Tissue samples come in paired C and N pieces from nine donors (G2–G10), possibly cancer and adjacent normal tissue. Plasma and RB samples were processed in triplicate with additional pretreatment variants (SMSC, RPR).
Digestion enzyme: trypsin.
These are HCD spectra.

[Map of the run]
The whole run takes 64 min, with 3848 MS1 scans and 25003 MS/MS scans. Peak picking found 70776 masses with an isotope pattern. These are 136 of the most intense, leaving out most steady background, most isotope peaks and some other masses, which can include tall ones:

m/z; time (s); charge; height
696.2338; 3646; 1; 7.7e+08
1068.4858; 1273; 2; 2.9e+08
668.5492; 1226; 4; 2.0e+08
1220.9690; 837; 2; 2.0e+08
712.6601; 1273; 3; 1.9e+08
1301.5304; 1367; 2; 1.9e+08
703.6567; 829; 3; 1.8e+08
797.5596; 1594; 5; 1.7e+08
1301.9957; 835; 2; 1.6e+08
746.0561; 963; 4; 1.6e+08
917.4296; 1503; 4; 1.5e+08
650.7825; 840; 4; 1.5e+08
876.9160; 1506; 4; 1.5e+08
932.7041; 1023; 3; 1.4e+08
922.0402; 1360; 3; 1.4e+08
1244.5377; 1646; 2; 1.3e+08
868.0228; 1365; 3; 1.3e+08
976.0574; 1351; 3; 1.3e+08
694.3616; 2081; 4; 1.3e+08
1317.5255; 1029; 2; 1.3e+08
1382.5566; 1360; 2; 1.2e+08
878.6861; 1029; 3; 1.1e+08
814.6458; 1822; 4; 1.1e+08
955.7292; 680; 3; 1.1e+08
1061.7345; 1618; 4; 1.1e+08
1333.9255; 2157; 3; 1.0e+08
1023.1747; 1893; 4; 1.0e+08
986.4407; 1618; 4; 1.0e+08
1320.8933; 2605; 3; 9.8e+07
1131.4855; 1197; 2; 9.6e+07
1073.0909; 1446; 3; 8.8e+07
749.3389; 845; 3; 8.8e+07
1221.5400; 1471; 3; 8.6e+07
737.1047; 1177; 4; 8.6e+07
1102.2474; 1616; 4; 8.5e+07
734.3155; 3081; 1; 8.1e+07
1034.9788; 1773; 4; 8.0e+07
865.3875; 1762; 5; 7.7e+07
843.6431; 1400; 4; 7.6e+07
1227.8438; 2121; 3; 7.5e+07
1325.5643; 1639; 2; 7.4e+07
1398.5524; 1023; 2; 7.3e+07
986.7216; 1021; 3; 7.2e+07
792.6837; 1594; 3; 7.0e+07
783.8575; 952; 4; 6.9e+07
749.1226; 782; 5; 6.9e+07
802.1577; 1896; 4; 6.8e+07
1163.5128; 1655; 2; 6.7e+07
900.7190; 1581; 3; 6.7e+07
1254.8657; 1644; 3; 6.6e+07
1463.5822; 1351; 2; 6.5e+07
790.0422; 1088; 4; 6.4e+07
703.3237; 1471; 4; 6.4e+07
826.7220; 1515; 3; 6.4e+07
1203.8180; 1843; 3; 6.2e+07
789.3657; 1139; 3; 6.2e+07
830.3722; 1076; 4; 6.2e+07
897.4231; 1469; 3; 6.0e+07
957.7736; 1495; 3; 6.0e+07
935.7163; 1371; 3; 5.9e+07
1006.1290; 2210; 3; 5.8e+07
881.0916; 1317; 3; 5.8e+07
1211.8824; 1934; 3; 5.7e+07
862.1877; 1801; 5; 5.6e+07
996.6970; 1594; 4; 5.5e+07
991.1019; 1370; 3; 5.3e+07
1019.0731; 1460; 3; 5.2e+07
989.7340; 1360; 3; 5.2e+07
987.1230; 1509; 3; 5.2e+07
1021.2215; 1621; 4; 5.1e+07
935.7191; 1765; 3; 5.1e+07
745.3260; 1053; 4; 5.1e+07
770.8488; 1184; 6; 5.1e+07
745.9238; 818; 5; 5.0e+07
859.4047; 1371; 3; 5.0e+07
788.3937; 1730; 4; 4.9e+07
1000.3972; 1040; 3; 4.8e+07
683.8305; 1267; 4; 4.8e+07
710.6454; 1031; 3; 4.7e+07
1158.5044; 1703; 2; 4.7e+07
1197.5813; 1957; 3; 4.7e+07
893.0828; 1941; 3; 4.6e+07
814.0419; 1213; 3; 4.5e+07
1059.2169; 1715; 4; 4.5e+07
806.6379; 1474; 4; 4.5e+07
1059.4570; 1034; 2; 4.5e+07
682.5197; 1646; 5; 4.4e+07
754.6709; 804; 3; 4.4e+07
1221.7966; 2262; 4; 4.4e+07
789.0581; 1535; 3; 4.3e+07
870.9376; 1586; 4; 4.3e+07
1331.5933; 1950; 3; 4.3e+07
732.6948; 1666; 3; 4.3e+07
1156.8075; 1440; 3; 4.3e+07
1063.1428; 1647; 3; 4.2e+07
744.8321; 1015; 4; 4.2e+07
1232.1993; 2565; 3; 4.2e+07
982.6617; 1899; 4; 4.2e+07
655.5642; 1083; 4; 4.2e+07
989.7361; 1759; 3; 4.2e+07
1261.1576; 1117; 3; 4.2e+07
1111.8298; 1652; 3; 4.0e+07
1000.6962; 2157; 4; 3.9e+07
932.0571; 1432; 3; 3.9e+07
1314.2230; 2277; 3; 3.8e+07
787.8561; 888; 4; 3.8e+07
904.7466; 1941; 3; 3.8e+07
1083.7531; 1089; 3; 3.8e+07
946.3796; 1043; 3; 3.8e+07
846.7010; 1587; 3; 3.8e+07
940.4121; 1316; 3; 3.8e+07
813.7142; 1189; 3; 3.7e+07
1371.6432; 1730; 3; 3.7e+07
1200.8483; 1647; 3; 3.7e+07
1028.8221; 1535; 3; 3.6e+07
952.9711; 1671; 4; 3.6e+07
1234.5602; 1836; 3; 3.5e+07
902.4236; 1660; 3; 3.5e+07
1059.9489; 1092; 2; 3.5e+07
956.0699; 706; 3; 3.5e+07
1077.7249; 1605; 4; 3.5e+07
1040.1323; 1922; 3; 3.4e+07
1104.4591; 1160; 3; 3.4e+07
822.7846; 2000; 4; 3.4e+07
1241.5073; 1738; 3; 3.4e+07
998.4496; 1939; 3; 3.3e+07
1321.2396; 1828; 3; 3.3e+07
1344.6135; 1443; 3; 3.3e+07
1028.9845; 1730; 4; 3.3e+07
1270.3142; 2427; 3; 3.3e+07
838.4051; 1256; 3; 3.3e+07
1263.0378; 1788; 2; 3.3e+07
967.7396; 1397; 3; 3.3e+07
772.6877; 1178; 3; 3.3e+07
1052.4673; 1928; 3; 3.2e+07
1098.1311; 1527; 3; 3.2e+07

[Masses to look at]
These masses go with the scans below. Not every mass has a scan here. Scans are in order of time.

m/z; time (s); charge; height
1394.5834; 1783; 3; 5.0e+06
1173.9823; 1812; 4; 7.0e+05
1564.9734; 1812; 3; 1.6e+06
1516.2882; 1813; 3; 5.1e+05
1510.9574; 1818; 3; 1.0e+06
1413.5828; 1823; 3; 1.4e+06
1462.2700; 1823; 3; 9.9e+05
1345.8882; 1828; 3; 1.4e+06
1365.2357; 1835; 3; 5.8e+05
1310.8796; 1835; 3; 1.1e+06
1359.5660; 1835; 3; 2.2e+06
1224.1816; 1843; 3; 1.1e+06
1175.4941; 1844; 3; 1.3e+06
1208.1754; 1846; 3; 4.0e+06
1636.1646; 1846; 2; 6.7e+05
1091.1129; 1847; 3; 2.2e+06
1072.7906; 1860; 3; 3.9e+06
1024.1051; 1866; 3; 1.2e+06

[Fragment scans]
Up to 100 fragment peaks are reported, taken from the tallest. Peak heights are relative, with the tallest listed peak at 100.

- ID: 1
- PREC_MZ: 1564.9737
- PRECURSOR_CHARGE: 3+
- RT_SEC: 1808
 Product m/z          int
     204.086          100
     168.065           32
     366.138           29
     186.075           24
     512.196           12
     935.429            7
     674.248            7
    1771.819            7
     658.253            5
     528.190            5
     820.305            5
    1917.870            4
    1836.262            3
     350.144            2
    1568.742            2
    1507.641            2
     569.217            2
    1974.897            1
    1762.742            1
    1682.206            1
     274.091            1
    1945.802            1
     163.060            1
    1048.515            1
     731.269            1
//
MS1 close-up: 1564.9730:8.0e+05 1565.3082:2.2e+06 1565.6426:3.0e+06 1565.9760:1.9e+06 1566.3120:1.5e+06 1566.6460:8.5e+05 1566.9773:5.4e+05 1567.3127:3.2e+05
Match: no confident match

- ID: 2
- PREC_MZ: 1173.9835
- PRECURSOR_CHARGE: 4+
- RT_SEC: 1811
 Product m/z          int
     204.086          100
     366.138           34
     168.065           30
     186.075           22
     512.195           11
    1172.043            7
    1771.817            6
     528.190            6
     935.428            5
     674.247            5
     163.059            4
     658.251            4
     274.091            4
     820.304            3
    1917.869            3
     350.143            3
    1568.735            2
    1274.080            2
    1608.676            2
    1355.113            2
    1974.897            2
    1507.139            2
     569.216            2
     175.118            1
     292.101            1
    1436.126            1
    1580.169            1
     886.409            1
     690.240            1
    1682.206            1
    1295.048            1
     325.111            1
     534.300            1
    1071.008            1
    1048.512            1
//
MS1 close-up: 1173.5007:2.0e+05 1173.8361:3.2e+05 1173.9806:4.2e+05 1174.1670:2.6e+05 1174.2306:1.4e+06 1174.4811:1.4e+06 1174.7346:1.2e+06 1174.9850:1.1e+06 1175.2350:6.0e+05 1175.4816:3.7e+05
Match: no reliable match

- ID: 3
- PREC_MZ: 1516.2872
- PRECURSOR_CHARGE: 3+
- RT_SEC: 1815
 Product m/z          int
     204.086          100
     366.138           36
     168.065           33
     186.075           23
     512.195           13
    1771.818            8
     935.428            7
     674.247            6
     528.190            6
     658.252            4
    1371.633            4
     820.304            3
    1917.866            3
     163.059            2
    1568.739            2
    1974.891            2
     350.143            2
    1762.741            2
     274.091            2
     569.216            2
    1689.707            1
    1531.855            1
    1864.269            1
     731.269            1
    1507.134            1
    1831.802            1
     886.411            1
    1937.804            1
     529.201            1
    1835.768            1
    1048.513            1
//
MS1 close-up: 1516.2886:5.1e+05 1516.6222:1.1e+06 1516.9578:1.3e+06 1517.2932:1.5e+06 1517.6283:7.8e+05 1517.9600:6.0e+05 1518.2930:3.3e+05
Match: unknown

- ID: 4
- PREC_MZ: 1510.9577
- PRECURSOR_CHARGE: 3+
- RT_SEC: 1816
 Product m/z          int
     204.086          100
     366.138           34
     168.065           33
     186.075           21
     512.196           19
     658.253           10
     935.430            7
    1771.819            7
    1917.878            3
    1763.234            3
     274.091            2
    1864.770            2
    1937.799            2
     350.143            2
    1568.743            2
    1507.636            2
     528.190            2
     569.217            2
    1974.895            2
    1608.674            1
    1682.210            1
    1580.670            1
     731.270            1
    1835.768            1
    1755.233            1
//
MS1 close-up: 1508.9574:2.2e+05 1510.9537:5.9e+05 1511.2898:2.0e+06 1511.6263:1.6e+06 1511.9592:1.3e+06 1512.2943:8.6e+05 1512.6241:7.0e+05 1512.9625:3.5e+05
Match: no confident match

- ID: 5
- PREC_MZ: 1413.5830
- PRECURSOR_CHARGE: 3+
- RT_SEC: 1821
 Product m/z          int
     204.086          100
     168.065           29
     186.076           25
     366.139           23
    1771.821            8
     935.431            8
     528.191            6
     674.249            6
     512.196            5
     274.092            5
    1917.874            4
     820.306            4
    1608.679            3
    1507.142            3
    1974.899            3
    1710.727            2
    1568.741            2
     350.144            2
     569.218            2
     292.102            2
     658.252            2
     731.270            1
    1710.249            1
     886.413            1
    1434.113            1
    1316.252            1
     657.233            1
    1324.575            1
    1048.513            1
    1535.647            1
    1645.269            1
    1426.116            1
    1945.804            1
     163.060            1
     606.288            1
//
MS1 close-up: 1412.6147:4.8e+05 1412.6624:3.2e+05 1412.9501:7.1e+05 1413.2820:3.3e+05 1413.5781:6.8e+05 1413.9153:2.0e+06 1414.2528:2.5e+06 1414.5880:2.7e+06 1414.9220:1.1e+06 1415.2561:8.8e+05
Match: AFN[Glycan:HexNAc7Hex5Fuc1NeuAc1]STLPTMAQMEK picked at isotope +1
Confidence: fairly high
Ions assigned: {"ox HexNAc-2H2O": 168.065, "ox HexNAc-H2O": 186.076, "ox HexNAc": 204.086, "ox NeuAc-H2O": 274.092, "ox NeuAc": 292.102, "ox HexHexNAc": 366.139, "ox HexHexNAcFuc": 512.196, "ox Hex2HexNAc": 528.191, "y5": 606.288, "ox HexHexNAcNeuAc": 657.233, "Y1++": 886.413, "y8": 935.431, "y9": 1048.513, "Y0": 1568.741, "Y1": 1771.821, "Y1+Fuc": 1917.874, "Y2": 1974.899}

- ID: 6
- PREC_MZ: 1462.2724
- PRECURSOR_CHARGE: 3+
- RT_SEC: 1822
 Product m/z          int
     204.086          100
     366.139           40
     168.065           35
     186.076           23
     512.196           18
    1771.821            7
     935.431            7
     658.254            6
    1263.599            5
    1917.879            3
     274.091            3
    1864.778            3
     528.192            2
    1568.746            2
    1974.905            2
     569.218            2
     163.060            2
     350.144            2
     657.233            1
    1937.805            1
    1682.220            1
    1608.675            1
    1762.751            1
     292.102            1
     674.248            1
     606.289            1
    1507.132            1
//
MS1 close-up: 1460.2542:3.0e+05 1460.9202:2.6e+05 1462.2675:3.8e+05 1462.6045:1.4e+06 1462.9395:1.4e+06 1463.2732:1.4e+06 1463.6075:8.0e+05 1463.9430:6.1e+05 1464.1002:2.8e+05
Match: not identified

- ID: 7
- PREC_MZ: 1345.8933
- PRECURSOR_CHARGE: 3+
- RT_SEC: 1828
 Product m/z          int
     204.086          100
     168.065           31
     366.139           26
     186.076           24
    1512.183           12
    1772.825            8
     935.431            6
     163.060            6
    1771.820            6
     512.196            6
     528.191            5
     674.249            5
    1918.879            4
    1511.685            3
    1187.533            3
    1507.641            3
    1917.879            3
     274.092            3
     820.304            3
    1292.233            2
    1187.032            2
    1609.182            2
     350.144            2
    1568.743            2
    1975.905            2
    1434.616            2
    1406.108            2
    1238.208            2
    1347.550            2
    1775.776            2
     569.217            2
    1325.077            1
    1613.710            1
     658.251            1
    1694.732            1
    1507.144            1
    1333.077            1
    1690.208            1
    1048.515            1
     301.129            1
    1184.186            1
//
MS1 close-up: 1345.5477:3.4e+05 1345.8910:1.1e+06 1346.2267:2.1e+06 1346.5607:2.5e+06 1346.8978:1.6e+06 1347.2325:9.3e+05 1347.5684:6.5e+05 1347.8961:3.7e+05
Match: unknown

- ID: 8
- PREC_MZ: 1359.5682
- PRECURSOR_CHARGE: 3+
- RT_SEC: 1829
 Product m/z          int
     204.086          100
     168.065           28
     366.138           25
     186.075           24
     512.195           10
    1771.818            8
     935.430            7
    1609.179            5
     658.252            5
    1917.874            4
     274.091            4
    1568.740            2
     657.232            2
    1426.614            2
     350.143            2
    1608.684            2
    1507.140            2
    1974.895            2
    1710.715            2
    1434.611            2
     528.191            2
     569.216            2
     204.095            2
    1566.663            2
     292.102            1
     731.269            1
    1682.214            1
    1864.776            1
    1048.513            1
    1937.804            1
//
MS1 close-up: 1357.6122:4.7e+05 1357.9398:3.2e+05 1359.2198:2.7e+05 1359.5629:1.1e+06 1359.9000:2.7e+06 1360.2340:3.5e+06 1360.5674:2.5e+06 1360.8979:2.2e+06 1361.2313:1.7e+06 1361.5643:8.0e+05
Match: unassigned

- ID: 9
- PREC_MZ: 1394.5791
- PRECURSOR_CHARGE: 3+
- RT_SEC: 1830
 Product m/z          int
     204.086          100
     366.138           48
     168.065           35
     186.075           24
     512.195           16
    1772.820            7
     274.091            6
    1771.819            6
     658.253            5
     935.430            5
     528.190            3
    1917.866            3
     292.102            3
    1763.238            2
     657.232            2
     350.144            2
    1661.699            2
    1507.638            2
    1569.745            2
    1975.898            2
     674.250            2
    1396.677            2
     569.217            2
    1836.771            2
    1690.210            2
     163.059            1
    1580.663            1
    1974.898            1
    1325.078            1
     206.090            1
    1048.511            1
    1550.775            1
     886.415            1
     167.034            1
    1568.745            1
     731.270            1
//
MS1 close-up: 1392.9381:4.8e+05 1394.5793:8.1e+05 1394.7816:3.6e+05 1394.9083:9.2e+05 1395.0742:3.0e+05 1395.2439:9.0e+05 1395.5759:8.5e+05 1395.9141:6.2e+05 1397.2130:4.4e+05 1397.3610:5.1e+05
Match: unidentified

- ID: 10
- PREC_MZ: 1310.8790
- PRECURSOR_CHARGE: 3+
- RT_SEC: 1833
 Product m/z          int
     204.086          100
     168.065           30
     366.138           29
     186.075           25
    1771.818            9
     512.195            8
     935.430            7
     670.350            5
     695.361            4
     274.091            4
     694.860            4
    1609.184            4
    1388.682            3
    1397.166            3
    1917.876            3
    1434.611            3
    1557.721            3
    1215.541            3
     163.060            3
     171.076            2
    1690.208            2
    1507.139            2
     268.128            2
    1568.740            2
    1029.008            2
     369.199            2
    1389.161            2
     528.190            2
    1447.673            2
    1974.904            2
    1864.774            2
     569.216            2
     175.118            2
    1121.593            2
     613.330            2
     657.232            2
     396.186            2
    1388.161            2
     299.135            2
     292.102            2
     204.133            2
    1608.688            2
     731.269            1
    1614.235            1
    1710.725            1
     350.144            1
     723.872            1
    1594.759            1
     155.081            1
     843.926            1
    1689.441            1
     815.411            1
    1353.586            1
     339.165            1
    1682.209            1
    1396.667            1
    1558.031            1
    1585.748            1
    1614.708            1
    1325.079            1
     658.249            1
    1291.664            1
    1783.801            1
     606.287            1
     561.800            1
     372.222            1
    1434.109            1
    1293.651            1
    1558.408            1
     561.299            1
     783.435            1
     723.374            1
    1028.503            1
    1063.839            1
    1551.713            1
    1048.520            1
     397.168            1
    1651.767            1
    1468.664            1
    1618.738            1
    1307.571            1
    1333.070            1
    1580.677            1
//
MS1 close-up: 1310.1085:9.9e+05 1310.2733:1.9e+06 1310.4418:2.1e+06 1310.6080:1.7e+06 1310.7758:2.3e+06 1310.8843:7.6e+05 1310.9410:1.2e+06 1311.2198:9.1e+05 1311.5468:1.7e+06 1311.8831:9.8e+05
Match: AFNSTLPTMAQMEK plus an N-glycan near 2362 Da; its composition is open
Confidence: fairly high
Ions assigned: {"ox HexNAc-2H2O": 168.065, "ox HexNAc-H2O": 186.075, "ox HexNAc": 204.086, "y4++": 268.128, "ox HexHexNAc": 366.138, "ox HexHexNAcFuc": 512.195, "ox Hex2HexNAc": 528.190, "y5": 606.287, "y8": 935.430, "y9": 1048.520, "Y0": 1568.740, "Y1": 1771.818, "Y1+Fuc": 1917.876, "Y2": 1974.904}

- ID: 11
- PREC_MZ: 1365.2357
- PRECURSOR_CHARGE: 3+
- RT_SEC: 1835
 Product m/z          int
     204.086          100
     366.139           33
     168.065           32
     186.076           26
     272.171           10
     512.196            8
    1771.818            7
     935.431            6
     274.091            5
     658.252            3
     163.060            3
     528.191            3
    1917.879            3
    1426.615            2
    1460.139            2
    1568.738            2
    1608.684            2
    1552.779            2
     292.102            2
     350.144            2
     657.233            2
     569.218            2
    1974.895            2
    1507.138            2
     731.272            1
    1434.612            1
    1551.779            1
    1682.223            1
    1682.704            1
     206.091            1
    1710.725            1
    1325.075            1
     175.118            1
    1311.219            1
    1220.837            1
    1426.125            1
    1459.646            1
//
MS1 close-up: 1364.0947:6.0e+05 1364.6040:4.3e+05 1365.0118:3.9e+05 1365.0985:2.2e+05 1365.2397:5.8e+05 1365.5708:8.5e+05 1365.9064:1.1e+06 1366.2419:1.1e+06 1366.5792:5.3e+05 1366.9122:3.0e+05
Match: no confident match

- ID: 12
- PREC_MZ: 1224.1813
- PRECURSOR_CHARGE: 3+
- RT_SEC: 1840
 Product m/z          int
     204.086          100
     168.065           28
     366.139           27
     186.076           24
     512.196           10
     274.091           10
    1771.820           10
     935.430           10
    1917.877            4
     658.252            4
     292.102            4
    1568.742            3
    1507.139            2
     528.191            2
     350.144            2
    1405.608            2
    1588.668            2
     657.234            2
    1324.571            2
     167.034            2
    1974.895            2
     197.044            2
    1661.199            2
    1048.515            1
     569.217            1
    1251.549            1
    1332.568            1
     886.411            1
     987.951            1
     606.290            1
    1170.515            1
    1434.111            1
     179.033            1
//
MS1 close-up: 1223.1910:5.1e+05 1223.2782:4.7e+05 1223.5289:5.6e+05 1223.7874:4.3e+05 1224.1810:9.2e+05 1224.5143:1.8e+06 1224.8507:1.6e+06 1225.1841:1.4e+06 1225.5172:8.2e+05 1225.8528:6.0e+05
Match: AFN[Glycan:HexNAc5Hex4Fuc1NeuAc1]STLPTMAQMEK picked at isotope +1
Confidence: fairly high
Ions assigned: {"ox HexNAc-2H2O": 168.065, "ox HexNAc-H2O": 186.076, "ox HexNAc": 204.086, "ox NeuAc-H2O": 274.091, "ox NeuAc": 292.102, "ox HexHexNAc": 366.139, "ox HexHexNAcFuc": 512.196, "ox Hex2HexNAc": 528.191, "y5": 606.290, "ox HexHexNAcNeuAc": 657.234, "Y1++": 886.411, "y8": 935.430, "Y2++": 987.951, "y9": 1048.515, "b13-NH3": 1405.608, "Y0": 1568.742, "Y1": 1771.820, "Y1+Fuc": 1917.877, "Y2": 1974.895}

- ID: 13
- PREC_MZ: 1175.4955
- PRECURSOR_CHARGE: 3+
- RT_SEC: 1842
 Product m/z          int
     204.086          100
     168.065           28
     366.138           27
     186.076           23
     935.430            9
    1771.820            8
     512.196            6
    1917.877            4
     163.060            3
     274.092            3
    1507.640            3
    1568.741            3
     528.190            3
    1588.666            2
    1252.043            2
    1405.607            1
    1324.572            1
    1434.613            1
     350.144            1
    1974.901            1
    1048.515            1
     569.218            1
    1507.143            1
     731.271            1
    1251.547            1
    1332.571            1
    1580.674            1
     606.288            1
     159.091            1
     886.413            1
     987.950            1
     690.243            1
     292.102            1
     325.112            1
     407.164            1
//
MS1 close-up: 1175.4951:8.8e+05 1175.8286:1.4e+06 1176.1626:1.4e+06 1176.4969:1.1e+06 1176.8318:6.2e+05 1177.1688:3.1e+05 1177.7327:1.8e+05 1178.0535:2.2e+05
Match: AFNSTLPTMAQMEK plus an N-glycan near 1956 Da; its composition is open
Confidence: fairly high
Ions assigned: {"ox HexNAc-2H2O": 168.065, "ox HexNAc-H2O": 186.076, "ox HexNAc": 204.086, "ox HexHexNAc": 366.138, "ox HexHexNAcFuc": 512.196, "ox Hex2HexNAc": 528.190, "y5": 606.288, "Y1++": 886.413, "y8": 935.430, "Y2++": 987.950, "y9": 1048.515, "b13-NH3": 1405.607, "Y0": 1568.741, "Y1": 1771.820, "Y1+Fuc": 1917.877, "Y2": 1974.901}

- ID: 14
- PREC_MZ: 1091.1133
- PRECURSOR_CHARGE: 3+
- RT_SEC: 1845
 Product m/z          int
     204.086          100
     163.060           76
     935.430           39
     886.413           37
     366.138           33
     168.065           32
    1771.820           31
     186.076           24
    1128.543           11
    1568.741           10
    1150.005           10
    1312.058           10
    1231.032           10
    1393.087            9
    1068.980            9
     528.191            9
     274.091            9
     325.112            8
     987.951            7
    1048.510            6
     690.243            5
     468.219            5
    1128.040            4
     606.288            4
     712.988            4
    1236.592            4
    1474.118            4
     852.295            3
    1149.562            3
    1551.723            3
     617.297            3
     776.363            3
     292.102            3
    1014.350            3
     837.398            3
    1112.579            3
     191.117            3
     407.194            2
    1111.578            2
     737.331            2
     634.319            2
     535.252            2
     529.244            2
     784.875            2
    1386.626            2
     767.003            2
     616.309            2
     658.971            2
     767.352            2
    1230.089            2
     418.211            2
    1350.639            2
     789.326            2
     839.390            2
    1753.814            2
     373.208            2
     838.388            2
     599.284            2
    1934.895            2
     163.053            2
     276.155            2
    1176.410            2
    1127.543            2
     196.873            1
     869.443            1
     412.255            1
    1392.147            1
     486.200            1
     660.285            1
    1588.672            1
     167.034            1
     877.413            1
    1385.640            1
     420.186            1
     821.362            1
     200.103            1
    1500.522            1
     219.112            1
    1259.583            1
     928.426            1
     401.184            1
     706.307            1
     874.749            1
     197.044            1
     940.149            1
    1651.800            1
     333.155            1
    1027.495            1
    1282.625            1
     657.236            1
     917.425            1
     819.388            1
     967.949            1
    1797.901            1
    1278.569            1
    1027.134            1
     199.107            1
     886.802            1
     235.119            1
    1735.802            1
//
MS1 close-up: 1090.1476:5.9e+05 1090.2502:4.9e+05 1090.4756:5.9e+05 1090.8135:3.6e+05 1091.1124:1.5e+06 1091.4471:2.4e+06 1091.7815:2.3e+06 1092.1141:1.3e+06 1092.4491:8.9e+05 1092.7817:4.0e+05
Match: AFNSTLPTMAQMEK carrying about 1703 Da of N-glycan of unsettled composition
Confidence: fairly high
Ions assigned: {"ox HexNAc-2H2O": 168.065, "ox HexNAc-H2O": 186.076, "a2": 191.117, "internal PT": 199.107, "internal AQ": 200.103, "ox HexNAc": 204.086, "b2": 219.112, "y2": 276.155, "b3": 333.155, "ox HexHexNAc": 366.138, "internal PTMA": 401.184, "y3": 407.194, "b4": 420.186, "y8++": 468.219, "ox Hex2HexNAc": 528.191, "internal PTMAQ": 529.244, "y4": 535.252, "y5": 606.288, "b6-H2O": 616.309, "b6-NH3": 617.297, "b6": 634.319, "Y2+++": 658.971, "internal PTMAQM": 660.285, "Y3+++": 712.988, "y6": 737.331, "Y4+++": 767.003, "Y0++": 784.875, "Y1++": 886.413, "y8-H2O": 917.425, "y8": 935.430, "Y2++": 987.951, "y9": 1048.510, "Y3++": 1068.980, "y10": 1149.562, "Y4++": 1150.005, "Y5++": 1231.032, "y11": 1236.592, "y12": 1350.639, "Y0": 1568.741, "Y1": 1771.820}

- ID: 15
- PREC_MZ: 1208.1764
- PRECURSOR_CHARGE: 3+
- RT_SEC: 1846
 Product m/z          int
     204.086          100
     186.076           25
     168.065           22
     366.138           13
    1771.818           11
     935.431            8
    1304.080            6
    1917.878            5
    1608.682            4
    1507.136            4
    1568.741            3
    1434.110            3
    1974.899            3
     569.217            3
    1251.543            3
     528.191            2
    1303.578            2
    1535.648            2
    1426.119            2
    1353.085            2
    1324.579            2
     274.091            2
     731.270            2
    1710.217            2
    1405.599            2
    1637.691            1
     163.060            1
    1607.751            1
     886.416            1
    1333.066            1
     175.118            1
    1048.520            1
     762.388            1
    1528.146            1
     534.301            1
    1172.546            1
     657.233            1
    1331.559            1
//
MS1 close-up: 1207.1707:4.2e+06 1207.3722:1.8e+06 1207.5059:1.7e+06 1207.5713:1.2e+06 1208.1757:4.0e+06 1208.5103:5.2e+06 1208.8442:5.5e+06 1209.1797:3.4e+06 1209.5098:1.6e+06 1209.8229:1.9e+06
Match: no reliable match

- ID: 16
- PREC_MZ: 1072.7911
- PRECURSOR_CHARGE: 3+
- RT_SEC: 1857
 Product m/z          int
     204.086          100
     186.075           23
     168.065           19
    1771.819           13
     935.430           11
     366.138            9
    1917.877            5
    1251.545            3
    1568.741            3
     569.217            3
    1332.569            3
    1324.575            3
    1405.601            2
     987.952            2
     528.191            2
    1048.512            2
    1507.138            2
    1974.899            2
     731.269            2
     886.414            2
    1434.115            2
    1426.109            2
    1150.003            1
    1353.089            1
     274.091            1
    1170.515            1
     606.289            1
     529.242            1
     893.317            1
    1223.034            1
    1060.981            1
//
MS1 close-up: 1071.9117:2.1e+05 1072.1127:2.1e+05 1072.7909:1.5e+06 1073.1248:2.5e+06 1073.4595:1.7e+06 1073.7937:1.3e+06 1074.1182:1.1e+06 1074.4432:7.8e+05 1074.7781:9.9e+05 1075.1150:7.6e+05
Match: AFN[Glycan:HexNAc5Hex3Fuc1]STLPTMAQMEK
Confidence: fairly high
Ions assigned: {"ox HexNAc-2H2O": 168.065, "ox HexNAc-H2O": 186.075, "ox HexNAc": 204.086, "ox HexHexNAc": 366.138, "ox Hex2HexNAc": 528.191, "internal PTMAQ": 529.242, "y5": 606.289, "Y1++": 886.414, "y8": 935.430, "Y2++": 987.952, "y9": 1048.512, "Y2+Fuc++": 1060.981, "Y4++": 1150.003, "b13-NH3": 1405.601, "Y0": 1568.741, "Y1": 1771.819, "Y1+Fuc": 1917.877, "Y2": 1974.899}

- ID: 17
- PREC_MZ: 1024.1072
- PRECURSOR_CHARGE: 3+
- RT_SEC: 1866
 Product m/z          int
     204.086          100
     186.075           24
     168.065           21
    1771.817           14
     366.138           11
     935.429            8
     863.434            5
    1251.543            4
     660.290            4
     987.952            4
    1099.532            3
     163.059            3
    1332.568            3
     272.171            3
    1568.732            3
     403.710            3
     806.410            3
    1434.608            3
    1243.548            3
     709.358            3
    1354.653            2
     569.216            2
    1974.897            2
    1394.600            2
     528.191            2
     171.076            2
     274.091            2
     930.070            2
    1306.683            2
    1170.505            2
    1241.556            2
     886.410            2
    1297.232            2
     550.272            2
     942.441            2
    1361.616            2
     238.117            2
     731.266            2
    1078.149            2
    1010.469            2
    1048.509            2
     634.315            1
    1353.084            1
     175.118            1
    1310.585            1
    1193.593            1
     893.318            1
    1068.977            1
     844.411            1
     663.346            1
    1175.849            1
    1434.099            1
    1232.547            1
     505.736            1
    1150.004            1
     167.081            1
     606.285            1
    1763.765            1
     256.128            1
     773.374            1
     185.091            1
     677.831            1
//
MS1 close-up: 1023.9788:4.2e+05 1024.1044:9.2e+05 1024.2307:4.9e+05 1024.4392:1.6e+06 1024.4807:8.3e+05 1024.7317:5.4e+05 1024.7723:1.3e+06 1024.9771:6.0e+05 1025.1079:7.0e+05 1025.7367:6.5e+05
Match: AFN[Glycan:HexNAc5Hex3]STLPTMAQMEK
Confidence: fairly high
Ions assigned: {"ox HexNAc-2H2O": 168.065, "ox HexNAc-H2O": 186.075, "ox HexNAc": 204.086, "ox HexHexNAc": 366.138, "ox Hex2HexNAc": 528.191, "y5": 606.285, "b6": 634.315, "Y1++": 886.410, "y8": 935.429, "Y2++": 987.952, "y9": 1048.509, "Y3++": 1068.977, "Y4++": 1150.004, "Y0": 1568.732, "Y1": 1771.817, "Y2": 1974.897}

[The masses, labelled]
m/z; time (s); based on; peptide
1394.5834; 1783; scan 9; unassigned
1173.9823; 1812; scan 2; unassigned
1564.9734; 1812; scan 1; unassigned
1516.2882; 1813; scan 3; unassigned
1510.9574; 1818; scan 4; unassigned
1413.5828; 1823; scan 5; AFN[Glycan:HexNAc7Hex5Fuc1NeuAc1]STLPTMAQMEK picked at isotope +1
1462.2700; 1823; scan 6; unassigned
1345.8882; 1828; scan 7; unassigned
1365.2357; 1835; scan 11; unassigned
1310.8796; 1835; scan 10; AFNSTLPTMAQMEK plus an N-glycan near 2362 Da; its composition is open
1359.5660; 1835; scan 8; unassigned
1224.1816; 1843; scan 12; AFN[Glycan:HexNAc5Hex4Fuc1NeuAc1]STLPTMAQMEK picked at isotope +1
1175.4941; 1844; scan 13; AFNSTLPTMAQMEK, glycosylated (about 1956 Da of glycan, composition uncertain)
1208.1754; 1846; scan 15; unassigned
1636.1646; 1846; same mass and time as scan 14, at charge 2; AFNSTLPTMAQMEK plus an N-glycan near 1703 Da; its composition is open
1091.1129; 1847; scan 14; AFNSTLPTMAQMEK carrying about 1703 Da of N-glycan of unsettled composition
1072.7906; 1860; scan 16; AFN[Glycan:HexNAc5Hex3Fuc1]STLPTMAQMEK
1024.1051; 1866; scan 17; AFN[Glycan:HexNAc5Hex3]STLPTMAQMEK